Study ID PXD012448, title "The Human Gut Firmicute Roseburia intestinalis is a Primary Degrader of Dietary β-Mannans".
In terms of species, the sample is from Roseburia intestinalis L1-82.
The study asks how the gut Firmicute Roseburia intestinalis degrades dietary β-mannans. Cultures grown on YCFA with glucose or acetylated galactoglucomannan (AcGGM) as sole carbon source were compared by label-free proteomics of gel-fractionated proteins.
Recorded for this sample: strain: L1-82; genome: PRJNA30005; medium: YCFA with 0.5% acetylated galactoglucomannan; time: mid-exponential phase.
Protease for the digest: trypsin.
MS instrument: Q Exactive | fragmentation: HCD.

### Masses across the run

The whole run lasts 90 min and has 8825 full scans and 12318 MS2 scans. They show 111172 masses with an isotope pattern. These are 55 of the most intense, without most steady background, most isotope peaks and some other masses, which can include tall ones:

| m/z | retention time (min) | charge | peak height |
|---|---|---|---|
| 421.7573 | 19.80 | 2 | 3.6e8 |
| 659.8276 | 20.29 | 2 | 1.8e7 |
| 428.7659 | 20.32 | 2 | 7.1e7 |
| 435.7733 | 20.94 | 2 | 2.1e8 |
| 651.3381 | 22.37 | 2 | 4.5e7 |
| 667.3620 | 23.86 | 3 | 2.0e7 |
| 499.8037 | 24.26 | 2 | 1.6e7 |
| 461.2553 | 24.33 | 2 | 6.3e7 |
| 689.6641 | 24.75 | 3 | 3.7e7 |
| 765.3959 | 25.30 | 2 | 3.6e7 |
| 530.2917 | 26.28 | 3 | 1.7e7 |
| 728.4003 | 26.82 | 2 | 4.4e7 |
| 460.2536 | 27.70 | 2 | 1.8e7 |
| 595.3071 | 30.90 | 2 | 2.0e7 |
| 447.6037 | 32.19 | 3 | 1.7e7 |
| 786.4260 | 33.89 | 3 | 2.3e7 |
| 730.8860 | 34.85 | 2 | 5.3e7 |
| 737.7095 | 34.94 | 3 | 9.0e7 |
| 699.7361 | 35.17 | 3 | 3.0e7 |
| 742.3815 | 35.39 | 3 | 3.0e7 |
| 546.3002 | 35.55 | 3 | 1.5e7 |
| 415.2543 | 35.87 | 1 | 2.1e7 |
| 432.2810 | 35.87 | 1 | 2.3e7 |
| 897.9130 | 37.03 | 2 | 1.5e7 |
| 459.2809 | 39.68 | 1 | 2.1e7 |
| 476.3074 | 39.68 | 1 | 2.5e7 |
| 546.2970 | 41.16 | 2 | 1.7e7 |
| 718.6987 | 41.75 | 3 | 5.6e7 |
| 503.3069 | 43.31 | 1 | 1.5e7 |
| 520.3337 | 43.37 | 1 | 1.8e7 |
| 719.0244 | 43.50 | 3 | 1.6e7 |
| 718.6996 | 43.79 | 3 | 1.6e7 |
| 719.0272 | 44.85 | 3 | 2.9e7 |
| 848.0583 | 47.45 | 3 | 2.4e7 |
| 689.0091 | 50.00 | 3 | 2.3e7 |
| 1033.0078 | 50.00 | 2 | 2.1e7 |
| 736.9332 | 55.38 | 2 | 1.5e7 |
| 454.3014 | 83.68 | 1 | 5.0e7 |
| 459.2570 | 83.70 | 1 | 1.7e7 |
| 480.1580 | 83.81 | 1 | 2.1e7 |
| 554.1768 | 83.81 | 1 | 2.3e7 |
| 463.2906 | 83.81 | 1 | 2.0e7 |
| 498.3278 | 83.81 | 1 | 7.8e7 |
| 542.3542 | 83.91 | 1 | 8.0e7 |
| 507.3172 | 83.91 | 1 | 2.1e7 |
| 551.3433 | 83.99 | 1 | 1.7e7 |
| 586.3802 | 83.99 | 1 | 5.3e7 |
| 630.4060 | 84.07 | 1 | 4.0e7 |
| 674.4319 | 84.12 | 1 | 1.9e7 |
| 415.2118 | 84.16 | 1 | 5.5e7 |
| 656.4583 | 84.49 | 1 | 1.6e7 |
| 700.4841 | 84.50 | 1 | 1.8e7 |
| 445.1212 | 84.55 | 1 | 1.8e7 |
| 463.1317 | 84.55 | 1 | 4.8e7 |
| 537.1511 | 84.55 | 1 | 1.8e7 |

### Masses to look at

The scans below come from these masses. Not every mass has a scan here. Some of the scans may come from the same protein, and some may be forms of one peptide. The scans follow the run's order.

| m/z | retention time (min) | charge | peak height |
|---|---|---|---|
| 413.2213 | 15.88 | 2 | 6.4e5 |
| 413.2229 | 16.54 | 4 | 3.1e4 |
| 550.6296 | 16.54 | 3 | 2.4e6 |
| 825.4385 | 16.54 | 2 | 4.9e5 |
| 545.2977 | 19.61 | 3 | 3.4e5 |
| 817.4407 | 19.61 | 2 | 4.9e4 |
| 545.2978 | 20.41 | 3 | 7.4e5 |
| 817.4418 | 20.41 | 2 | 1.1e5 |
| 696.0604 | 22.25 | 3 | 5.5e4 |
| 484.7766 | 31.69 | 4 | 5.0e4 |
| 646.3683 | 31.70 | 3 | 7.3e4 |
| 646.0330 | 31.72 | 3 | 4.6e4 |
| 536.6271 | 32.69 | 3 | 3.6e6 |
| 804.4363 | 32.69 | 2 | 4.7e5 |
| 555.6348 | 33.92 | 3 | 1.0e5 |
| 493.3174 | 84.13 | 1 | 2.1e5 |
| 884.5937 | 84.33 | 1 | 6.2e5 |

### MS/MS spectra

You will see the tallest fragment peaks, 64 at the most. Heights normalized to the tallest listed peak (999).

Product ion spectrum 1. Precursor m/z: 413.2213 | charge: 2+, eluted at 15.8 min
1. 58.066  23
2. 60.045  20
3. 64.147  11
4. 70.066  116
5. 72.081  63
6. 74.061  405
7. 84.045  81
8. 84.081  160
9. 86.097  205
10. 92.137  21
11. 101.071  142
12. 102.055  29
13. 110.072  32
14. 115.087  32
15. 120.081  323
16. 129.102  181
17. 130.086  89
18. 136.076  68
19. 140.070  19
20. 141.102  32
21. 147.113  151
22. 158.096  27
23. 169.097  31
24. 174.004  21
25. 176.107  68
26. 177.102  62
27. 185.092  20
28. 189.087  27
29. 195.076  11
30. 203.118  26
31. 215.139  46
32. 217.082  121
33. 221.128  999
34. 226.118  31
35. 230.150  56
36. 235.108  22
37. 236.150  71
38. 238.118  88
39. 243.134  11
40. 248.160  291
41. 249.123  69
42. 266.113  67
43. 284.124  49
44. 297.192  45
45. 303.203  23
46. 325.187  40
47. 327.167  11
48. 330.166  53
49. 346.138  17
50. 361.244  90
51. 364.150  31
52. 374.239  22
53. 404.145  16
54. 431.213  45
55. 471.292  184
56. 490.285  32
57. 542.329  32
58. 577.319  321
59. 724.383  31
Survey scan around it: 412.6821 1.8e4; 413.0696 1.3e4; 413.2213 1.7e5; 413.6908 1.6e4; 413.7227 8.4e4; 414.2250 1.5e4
Proposed peptide: TFSEITK (99%)
Labelled peaks:
* 60.045 = Imm-S
* 74.061 = a(1)
* 84.045 = Imm-E-18
* 84.081 = Imm-K-17
* 86.097 = Imm-L/I
* 102.055 = Imm-E
* 120.081 = Imm-F
* 129.102 = y(1)-18
* 130.086 = y(1)-17
* 147.113 = y(1)
* 189.087 = int SE-28
* 215.139 = int IT
* 217.082 = int SE
* 221.128 = a(2)
* 230.150 = y(2)-18
* 235.108 = int FS
* 243.134 = int EI
* 248.160 = y(2)
* 249.123 = b(2)
* 330.166 = int SEI
* 346.138 = int FSE-18
* 361.244 = y(3)
* 364.150 = int FSE
* 431.213 = int SEIT
* 490.285 = y(4)
* 577.319 = y(5)
* 724.383 = y(6)

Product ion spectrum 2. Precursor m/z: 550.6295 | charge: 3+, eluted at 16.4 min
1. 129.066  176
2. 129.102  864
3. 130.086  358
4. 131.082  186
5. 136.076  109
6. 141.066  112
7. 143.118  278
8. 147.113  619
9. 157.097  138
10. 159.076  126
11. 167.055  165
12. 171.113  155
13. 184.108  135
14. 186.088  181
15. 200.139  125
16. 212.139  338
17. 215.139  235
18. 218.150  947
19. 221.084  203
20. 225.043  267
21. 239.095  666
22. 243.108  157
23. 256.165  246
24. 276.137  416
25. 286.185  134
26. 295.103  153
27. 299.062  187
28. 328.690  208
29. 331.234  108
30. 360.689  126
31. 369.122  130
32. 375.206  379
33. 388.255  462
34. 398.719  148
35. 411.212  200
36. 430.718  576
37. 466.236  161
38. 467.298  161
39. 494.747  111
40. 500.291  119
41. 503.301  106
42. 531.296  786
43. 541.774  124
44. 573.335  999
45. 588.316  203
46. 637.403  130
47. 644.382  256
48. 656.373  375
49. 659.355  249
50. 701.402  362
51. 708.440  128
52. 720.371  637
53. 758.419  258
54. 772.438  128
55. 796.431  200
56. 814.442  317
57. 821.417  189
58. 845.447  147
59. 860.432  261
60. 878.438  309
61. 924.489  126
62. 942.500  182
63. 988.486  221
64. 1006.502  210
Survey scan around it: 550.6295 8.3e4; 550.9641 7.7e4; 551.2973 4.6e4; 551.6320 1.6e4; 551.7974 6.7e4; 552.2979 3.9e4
Proposed peptide: M[+15.9949]KVGVIGAGTM[+15.9949]GQGIAK (99%)
Labelled peaks:
* 129.066 = int GA
* 129.102 = y(1)-18
* 130.086 = y(1)-17
* 131.082 = int GT-28
* 141.066 = int GT-18
* 143.118 = int IG-28
* 147.113 = y(1)
* 157.097 = int VG
* 159.076 = int GT
* 171.113 = int IG
* 186.088 = int GQ
* 200.139 = y(2)-18
* 212.139 = b(2)-64
* 218.150 = y(2)
* 243.108 = int GQG
* 256.165 = int VGV
* 276.137 = b(2)
* 328.690 = y(7)-64^2+
* 331.234 = y(3)
* 360.689 = y(7)^2+
* 375.206 = b(3)
* 388.255 = y(4)
* 411.212 = y(8)^2+
* 430.718 = y(9)-18^2+
* 466.236 = y(10)-18^2+
* 467.298 = b(5)-64
* 494.747 = y(11)-18^2+
* 503.301 = a(5)
* 531.296 = b(5)
* 573.335 = y(6)
* 637.403 = b(7)-64
* 644.382 = b(6)
* 656.373 = y(7)-64
* 701.402 = b(7)
* 708.440 = b(8)-64
* 720.371 = y(7)
* 772.438 = b(8)
* 814.442 = y(9)-64
* 821.417 = y(8)
* 860.432 = y(9)-18
* 878.438 = y(9)
* 942.500 = y(11)-64
* 988.486 = y(11)-18
* 1006.502 = y(11)

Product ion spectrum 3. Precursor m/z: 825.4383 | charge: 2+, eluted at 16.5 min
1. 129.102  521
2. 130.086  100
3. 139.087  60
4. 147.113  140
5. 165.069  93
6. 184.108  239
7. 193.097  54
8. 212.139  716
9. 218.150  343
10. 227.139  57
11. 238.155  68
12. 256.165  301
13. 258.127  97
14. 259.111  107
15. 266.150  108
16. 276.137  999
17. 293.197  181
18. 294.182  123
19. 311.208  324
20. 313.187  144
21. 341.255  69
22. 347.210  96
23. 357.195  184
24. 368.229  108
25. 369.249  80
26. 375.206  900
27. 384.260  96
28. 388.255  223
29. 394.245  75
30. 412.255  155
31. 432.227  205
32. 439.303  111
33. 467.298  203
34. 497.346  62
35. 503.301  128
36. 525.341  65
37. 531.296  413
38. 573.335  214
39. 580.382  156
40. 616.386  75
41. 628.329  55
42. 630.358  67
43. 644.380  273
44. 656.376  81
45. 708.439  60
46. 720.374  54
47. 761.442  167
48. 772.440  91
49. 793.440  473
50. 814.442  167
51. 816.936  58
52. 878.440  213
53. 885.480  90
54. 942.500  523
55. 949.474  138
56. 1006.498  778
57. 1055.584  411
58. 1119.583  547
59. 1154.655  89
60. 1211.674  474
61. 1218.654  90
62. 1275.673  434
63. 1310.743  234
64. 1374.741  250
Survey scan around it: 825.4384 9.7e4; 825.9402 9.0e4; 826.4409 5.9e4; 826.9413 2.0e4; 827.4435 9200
Same neutral mass as scan 2, at another charge and at about the same time. The peaks in common include scan 2's b(8), y(1), y(2), y(4), y(6), y(7), y(9) and y(11).
Proposed peptide: M[+15.9949]KVGVIGAGTM[+15.9949]GQGIAK (99%)
Labelled peaks:
* 129.102 = y(1)-18
* 130.086 = y(1)-17
* 147.113 = y(1)
* 212.139 = b(2)-64
* 218.150 = y(2)
* 256.165 = int VGV
* 258.127 = b(2)-18
* 259.111 = b(2)-17
* 276.137 = b(2)
* 311.208 = b(3)-64
* 347.210 = a(3)
* 357.195 = b(3)-18
* 368.229 = b(4)-64
* 369.249 = int VGVI
* 375.206 = b(3)
* 384.260 = int KVGV
* 388.255 = y(4)
* 432.227 = b(4)
* 467.298 = b(5)-64
* 503.301 = a(5)
* 531.296 = b(5)
* 573.335 = y(6)
* 580.382 = b(6)-64
* 616.386 = a(6)
* 644.380 = b(6)
* 656.376 = y(7)-64
* 708.439 = b(8)-64
* 720.374 = y(7)
* 772.440 = b(8)
* 793.440 = prec-64^2+
* 814.442 = y(9)-64
* 878.440 = y(9)
* 885.480 = y(10)-64
* 942.500 = y(11)-64
* 949.474 = y(10)
* 1006.498 = y(11)
* 1055.584 = y(12)-64
* 1119.583 = y(12)
* 1154.655 = y(13)-64
* 1211.674 = y(14)-64
* 1218.654 = y(13)
* 1275.673 = y(14)
* 1310.743 = y(15)-64
* 1374.741 = y(15)

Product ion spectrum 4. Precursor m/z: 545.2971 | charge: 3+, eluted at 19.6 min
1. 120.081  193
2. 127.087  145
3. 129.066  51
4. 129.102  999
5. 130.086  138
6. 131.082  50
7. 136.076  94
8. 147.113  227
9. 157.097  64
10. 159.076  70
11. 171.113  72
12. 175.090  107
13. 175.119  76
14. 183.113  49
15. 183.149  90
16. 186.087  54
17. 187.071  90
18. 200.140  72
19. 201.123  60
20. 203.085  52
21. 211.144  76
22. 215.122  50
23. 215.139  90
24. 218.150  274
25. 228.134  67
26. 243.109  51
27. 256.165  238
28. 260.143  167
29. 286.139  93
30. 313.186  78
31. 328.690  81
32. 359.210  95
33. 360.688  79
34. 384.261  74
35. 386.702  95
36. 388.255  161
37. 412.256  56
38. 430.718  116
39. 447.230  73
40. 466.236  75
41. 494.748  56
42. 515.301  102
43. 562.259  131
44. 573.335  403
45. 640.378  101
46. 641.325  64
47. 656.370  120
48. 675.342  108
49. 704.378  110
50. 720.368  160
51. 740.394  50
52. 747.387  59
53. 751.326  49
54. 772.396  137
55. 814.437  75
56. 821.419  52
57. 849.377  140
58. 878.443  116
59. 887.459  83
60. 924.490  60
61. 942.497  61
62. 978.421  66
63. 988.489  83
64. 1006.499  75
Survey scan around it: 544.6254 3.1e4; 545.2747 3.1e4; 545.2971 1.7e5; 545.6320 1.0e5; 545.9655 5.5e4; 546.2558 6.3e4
Relative to scan 3, this peptide measures about 15.99 Da lighter. Shared peaks include scan 3's y(1), y(2), y(4), y(6), y(7), y(9) and y(11). Shifted by that mass: that scan's b(2) to 260.143, b(3) to 359.210, b(5) to 515.301.
Proposed peptide: MKVGVIGAGTM[+15.9949]GQGIAK (99%)
Labelled peaks:
* 129.102 = y(1)-18
* 130.086 = y(1)-17
* 147.113 = y(1)
* 186.087 = int GAG
* 200.140 = y(2)-18
* 201.123 = y(2)-17
* 218.150 = y(2)
* 243.109 = int GQG
* 256.165 = int VGV
* 260.143 = b(2)
* 328.690 = y(7)-64^2+
* 359.210 = b(3)
* 360.688 = y(7)^2+
* 384.261 = int KVGV
* 388.255 = y(4)
* 430.718 = y(9)-18^2+
* 466.236 = y(10)-18^2+
* 494.748 = y(11)-18^2+
* 515.301 = b(5)
* 573.335 = y(6)
* 656.370 = y(7)-64
* 720.368 = y(7)
* 814.437 = y(9)-64
* 821.419 = y(8)
* 878.443 = y(9)
* 942.497 = y(11)-64
* 988.489 = y(11)-18
* 1006.499 = y(11)

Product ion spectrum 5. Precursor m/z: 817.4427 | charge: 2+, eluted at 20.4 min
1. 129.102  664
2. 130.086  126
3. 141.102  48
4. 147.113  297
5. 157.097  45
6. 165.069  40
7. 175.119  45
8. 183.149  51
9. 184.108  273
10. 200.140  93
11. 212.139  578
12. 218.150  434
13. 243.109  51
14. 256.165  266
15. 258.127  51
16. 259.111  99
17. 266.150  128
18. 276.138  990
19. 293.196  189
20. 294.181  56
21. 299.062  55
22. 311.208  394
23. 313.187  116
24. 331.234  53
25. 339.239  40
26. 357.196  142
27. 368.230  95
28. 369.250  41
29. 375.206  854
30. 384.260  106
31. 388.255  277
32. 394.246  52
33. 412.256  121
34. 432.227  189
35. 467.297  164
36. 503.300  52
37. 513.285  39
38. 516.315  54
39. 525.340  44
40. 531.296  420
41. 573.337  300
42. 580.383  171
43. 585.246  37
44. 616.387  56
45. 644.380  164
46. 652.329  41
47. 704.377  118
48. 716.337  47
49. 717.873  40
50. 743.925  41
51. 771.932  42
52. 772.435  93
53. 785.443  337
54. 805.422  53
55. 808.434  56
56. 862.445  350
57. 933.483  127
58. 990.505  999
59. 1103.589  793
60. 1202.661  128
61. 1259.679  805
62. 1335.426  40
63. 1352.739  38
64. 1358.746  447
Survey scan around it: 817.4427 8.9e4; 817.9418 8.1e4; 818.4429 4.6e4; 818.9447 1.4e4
Same neutral mass as scan 4, at another charge. A modification may sit on another residue here, which would move the fragments between the two sites. The peaks in common include that scan's y(1), y(2), y(4) and y(6).
Proposed peptide: M[+15.9949]KVGVIGAGTMGQGIAK (99%)
Labelled peaks:
* 129.102 = y(1)-18
* 130.086 = y(1)-17
* 147.113 = y(1)
* 157.097 = int VG
* 200.140 = y(2)-18
* 212.139 = b(2)-64
* 218.150 = y(2)
* 243.109 = int GQG
* 256.165 = int VGV
* 258.127 = b(2)-18
* 259.111 = b(2)-17
* 276.138 = b(2)
* 311.208 = b(3)-64
* 331.234 = y(3)
* 357.196 = b(3)-18
* 368.230 = b(4)-64
* 369.250 = int VGVI
* 375.206 = b(3)
* 384.260 = int KVGV
* 388.255 = y(4)
* 432.227 = b(4)
* 467.297 = b(5)-64
* 503.300 = a(5)
* 513.285 = b(5)-18
* 516.315 = y(5)
* 531.296 = b(5)
* 573.337 = y(6)
* 580.383 = b(6)-64
* 616.387 = a(6)
* 644.380 = b(6)
* 652.329 = b(14)^2+
* 704.377 = y(7)
* 743.925 = y(16)^2+
* 772.435 = b(8)
* 785.443 = prec-64^2+
* 805.422 = y(8)
* 808.434 = prec-18^2+
* 862.445 = y(9)
* 933.483 = y(10)
* 990.505 = y(11)
* 1103.589 = y(12)
* 1202.661 = y(13)
* 1259.679 = y(14)
* 1352.739 = b(15)-64
* 1358.746 = y(15)

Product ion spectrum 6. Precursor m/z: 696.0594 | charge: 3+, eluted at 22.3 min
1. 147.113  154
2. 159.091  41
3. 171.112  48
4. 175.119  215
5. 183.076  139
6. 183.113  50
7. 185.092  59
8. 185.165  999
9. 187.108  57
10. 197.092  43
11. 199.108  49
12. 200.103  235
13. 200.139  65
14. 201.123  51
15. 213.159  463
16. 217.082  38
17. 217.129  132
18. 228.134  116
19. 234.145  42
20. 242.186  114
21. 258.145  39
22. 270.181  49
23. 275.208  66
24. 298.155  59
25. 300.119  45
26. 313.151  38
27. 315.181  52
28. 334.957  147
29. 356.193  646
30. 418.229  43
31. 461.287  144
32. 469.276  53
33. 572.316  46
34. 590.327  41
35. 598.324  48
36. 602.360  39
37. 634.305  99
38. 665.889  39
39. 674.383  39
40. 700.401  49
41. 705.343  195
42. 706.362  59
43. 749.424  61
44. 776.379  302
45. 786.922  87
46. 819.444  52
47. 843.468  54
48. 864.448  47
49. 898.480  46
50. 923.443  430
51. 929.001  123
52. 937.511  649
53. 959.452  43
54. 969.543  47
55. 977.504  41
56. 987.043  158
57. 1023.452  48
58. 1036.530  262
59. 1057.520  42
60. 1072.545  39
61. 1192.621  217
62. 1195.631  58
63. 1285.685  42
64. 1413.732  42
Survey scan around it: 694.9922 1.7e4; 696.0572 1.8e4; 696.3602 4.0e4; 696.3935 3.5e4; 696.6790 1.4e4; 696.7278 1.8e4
Proposed peptide: unknown

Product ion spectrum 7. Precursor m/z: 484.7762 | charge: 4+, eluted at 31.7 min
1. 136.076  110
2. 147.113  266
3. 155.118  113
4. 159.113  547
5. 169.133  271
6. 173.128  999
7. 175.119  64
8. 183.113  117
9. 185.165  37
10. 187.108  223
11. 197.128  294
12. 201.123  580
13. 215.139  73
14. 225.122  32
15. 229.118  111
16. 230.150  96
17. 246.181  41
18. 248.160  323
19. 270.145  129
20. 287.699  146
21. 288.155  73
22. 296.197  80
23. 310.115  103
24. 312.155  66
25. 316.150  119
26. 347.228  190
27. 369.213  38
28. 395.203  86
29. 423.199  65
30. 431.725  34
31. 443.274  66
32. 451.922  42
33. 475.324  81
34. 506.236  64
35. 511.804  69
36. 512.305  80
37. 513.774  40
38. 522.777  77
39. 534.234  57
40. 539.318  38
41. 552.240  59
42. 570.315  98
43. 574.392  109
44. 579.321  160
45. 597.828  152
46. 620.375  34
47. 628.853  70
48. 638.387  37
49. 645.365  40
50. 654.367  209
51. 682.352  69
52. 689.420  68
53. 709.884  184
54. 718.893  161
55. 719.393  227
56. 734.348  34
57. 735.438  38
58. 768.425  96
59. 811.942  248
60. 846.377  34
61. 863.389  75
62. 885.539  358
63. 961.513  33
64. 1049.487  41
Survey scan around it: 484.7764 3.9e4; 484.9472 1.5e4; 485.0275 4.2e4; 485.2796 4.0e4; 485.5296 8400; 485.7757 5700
Proposed peptide: LSLSVELGDHPVDVKVTK (99%)
Labelled peaks:
* 147.113 = y(1)
* 159.113 = y(4)^3+
* 169.133 = int PV-28
* 173.128 = a(2)
* 183.113 = b(2)-18
* 187.108 = int SV
* 197.128 = int PV
* 201.123 = b(2)
* 229.118 = int VE
* 230.150 = y(2)-18
* 248.160 = y(2)
* 270.145 = int SLS-18
* 287.699 = y(5)^2+
* 288.155 = int SLS
* 296.197 = b(3)-18
* 310.115 = int GDH
* 312.155 = int PVD
* 316.150 = int SVE
* 347.228 = y(3)
* 423.199 = int LGDH
* 443.274 = y(8)^2+
* 475.324 = y(4)
* 511.804 = y(9)^2+
* 512.305 = y(9)^2+ isotope
* 539.318 = int PVDVK
* 574.392 = y(5)
* 579.321 = y(16)^3+
* 597.828 = y(11)^2+
* 638.387 = int PVDVKV
* 645.365 = y(12)-18^2+
* 654.367 = y(12)^2+
* 689.420 = y(6)
* 709.884 = y(13)-18^2+
* 718.893 = y(13)^2+
* 719.393 = y(13)^2+ isotope
* 768.425 = y(14)^2+
* 811.942 = y(15)^2+
* 885.539 = y(8)

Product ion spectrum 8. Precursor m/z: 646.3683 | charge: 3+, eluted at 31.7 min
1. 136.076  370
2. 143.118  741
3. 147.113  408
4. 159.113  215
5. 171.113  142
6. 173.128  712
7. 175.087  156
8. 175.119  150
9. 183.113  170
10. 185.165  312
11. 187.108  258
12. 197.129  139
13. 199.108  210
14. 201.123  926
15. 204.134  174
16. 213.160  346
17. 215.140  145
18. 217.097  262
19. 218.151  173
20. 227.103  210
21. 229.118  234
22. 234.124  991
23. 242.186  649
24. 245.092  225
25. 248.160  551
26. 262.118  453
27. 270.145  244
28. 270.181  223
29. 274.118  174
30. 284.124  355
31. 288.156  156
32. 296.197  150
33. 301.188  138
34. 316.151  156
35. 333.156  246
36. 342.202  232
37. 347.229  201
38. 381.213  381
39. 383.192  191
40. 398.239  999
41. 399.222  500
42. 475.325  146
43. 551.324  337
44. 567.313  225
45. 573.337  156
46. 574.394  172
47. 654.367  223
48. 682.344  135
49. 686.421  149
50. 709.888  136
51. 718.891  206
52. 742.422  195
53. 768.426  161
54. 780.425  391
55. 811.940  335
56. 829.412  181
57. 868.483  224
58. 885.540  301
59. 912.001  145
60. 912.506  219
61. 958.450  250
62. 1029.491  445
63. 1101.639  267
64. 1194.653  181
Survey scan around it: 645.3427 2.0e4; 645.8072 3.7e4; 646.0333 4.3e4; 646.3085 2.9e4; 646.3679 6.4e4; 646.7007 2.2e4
Proposed peptide: LSLSVELGDHPVDVKVTK with an M+1 precursor (99%)
Labelled peaks:
* 147.113 = y(1)
* 173.128 = a(2)
* 183.113 = b(2)-18
* 201.123 = b(2)
* 248.160 = y(2)
* 270.145 = int SLS-18
* 288.156 = int SLS
* 296.197 = b(3)-18
* 316.151 = int SVE
* 342.202 = int VEL
* 347.229 = y(3)
* 399.222 = int VELG
* 475.325 = y(4)
* 574.394 = y(5)
* 654.367 = y(12)^2+
* 709.888 = y(13)-18^2+
* 718.891 = y(13)^2+
* 768.426 = y(14)^2+
* 811.940 = y(15)^2+
* 868.483 = y(16)^2+
* 885.540 = y(8)
* 912.001 = y(17)^2+
* 912.506 = y(17)^2+ isotope
* 1194.653 = y(11)

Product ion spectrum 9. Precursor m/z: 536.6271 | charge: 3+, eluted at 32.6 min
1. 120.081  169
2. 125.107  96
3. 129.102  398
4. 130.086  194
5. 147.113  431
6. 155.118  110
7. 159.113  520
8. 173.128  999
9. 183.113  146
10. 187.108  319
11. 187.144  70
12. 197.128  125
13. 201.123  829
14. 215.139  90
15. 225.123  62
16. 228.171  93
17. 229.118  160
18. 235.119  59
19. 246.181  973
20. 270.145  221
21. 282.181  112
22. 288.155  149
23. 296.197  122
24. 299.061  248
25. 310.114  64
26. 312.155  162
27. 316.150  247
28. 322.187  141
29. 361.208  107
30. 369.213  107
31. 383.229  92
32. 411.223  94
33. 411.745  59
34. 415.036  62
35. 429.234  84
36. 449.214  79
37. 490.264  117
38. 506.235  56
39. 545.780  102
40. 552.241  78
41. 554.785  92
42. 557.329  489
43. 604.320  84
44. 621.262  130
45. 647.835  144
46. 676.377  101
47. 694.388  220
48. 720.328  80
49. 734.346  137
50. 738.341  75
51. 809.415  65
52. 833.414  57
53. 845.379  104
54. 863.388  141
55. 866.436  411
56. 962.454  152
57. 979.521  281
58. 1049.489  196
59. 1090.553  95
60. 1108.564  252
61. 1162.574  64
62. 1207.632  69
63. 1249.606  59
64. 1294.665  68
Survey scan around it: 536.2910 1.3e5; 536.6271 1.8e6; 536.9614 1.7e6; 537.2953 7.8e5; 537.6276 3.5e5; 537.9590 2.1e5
Relative to scan 7, the neutral mass is about 328.22 Da lighter. Recurring here: that scan's b(2) and y(1). Shifted by that mass, divided by the ion's charge: that scan's y(5) to 246.181 (y(2) here), y(6) to 361.208 (y(3) here), y(8) to 557.329 (y(5) here), y(12)^2+ to 490.264 (y(9)^2+ here), y(13)^2+ to 554.785 (y(10)^2+ here).
Proposed peptide: LSLSVELGDHPVDVK (99%)
Labelled peaks:
* 129.102 = y(1)-18
* 130.086 = y(1)-17
* 147.113 = y(1)
* 159.113 = int SV-28
* 173.128 = a(2)
* 183.113 = b(2)-18
* 187.108 = int SV
* 197.128 = int PV
* 201.123 = b(2)
* 228.171 = y(2)-18
* 229.118 = int VE
* 235.119 = int HP
* 246.181 = y(2)
* 270.145 = int SLS-18
* 288.155 = int SLS
* 296.197 = b(3)-18
* 310.114 = int GDH
* 312.155 = int PVD
* 316.150 = int SVE
* 361.208 = y(3)
* 383.229 = b(4)-18
* 411.223 = int PVDV
* 429.234 = int LSVE
* 449.214 = int DHPV
* 490.264 = y(9)^2+
* 545.780 = y(10)-18^2+
* 554.785 = y(10)^2+
* 557.329 = y(5)
* 604.320 = y(11)^2+
* 647.835 = y(12)^2+
* 676.377 = y(6)-18
* 694.388 = y(6)
* 809.415 = y(7)
* 866.436 = y(8)
* 979.521 = y(9)
* 1090.553 = y(10)-18
* 1108.564 = y(10)
* 1207.632 = y(11)
* 1294.665 = y(12)

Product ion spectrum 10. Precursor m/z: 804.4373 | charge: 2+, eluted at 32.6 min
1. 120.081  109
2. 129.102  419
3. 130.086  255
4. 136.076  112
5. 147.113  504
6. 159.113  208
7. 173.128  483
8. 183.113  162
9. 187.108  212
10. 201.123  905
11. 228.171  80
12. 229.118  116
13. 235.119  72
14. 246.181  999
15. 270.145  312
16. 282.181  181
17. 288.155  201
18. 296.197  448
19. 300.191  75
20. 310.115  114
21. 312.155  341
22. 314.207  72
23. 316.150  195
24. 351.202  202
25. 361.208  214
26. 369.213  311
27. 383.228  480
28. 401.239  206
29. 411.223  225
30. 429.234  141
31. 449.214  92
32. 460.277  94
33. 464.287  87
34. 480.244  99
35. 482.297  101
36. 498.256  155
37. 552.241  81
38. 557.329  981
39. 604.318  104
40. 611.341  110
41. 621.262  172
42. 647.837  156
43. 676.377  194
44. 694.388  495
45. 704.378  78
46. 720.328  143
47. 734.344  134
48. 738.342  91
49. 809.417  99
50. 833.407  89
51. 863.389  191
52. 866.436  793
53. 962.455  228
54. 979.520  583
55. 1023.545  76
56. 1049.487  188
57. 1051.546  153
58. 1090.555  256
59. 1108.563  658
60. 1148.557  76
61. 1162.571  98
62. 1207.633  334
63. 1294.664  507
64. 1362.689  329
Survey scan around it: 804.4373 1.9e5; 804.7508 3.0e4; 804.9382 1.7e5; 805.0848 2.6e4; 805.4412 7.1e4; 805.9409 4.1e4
The same neutral mass as scan 9, at another charge and at about the same time. The peaks in common include scan 9's y(7), y(8), y(9), y(10), y(11), y(11)^2+, y(12) and y(12)^2+.
Proposed peptide: LSLSVELGDHPVDVK (99%)
Labelled peaks:
* 129.102 = y(1)-18
* 130.086 = y(1)-17
* 147.113 = y(1)
* 159.113 = int SV-28
* 173.128 = a(2)
* 183.113 = b(2)-18
* 187.108 = int SV
* 201.123 = b(2)
* 228.171 = y(2)-18
* 229.118 = int VE
* 235.119 = int HP
* 246.181 = y(2)
* 270.145 = int SLS-18
* 282.181 = int LSV-18
* 288.155 = int SLS
* 296.197 = b(3)-18
* 300.191 = int LSV
* 310.115 = int GDH
* 312.155 = int PVD
* 314.207 = b(3)
* 316.150 = int SVE
* 361.208 = y(3)
* 383.228 = b(4)-18
* 401.239 = b(4)
* 411.223 = int PVDV
* 429.234 = int LSVE
* 449.214 = int DHPV
* 460.277 = y(4)
* 482.297 = b(5)-18
* 557.329 = y(5)
* 604.318 = y(11)^2+
* 611.341 = b(6)-18
* 647.837 = y(12)^2+
* 676.377 = y(6)-18
* 694.388 = y(6)
* 704.378 = y(13)^2+
* 809.417 = y(7)
* 866.436 = y(8)
* 979.520 = y(9)
* 1023.545 = a(10)
* 1051.546 = b(10)
* 1090.555 = y(10)-18
* 1108.563 = y(10)
* 1207.633 = y(11)
* 1294.664 = y(12)
* 1362.689 = b(13)

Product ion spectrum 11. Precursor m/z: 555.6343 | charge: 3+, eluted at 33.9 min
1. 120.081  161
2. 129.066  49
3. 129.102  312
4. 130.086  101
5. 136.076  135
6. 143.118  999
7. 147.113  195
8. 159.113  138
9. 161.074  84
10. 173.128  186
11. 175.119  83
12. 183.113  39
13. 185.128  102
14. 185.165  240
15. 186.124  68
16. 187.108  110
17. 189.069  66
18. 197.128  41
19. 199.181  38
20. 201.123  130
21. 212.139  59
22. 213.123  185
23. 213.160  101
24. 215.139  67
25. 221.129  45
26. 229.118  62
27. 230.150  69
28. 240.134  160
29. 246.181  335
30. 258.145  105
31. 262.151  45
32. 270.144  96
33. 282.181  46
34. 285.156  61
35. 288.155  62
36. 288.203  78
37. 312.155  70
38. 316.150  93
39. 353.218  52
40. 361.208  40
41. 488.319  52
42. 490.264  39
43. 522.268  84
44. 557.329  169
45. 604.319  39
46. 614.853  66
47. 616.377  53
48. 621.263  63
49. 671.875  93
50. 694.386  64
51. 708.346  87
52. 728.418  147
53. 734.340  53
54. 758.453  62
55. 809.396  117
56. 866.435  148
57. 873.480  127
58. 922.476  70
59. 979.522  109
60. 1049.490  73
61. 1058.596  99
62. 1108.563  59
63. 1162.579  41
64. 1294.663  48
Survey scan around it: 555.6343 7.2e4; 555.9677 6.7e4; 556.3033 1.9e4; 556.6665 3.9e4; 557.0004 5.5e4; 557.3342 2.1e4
Relative to scan 10, the neutral mass is about 57.02 Da heavier. The peaks in common include that scan's y(1), y(2), y(3), y(6), y(8), y(9), y(11)^2+ and y(12). Moved by the same mass: scan 10's b(2) to 258.145, b(10) to 1108.563.
Proposed peptide: [+57.0215]-LSLSVELGDHPVDVK (70%)
Labelled peaks:
* 129.102 = y(1)-18
* 130.086 = y(1)-17
* 143.118 = a(1)
* 147.113 = y(1)
* 230.150 = a(2)
* 240.134 = b(2)-18
* 246.181 = y(2)
* 258.145 = b(2)
* 270.144 = int SLS-18
* 288.155 = int SLS
* 312.155 = int PVD
* 316.150 = int SVE
* 353.218 = b(3)-18
* 361.208 = y(3)
* 490.264 = y(9)^2+
* 557.329 = b(5)
* 604.319 = y(11)^2+
* 694.386 = y(6)
* 866.435 = y(8)
* 979.522 = y(9)
* 1108.563 = b(10)
* 1294.663 = y(12)

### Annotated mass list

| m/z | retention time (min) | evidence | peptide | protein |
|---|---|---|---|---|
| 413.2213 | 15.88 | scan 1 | TFSEITK | Endosialidase (C7G8T3) |
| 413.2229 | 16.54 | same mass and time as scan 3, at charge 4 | M[+15.9949]KVGVIGAGTM[+15.9949]GQGIAK | hbd |
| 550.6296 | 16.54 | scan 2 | M[+15.9949]KVGVIGAGTM[+15.9949]GQGIAK | hbd |
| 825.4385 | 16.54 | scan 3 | M[+15.9949]KVGVIGAGTM[+15.9949]GQGIAK | hbd |
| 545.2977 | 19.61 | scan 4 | MKVGVIGAGTM[+15.9949]GQGIAK | hbd |
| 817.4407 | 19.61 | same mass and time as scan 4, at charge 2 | MKVGVIGAGTM[+15.9949]GQGIAK | hbd |
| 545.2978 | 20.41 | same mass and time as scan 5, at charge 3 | M[+15.9949]KVGVIGAGTMGQGIAK | hbd |
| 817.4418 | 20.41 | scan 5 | M[+15.9949]KVGVIGAGTMGQGIAK | hbd |
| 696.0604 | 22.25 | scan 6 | unlabelled | - |
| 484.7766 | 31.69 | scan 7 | LSLSVELGDHPVDVKVTK | Endosialidase (C7G8T3) |
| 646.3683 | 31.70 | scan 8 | LSLSVELGDHPVDVKVTK with an M+1 precursor | Endosialidase (C7G8T3) |
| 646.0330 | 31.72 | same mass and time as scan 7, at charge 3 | LSLSVELGDHPVDVKVTK | Endosialidase (C7G8T3) |
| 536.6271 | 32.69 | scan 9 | LSLSVELGDHPVDVK | Endosialidase (C7G8T3) |
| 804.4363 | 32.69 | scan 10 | LSLSVELGDHPVDVK | Endosialidase (C7G8T3) |
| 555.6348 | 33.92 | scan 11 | [+57.0215]-LSLSVELGDHPVDVK (uncertain) | Endosialidase (C7G8T3), if the peptide is right |
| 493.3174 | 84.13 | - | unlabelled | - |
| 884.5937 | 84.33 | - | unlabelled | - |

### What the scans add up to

- Scans 1, 7, 8, 9 and 10: 3 peptides of Endosialidase (ROSINTL182_06309, C7G8T3). These scans cover residues 68-74 and 143-160 of its 161 residues. Scan 11 may belong here too.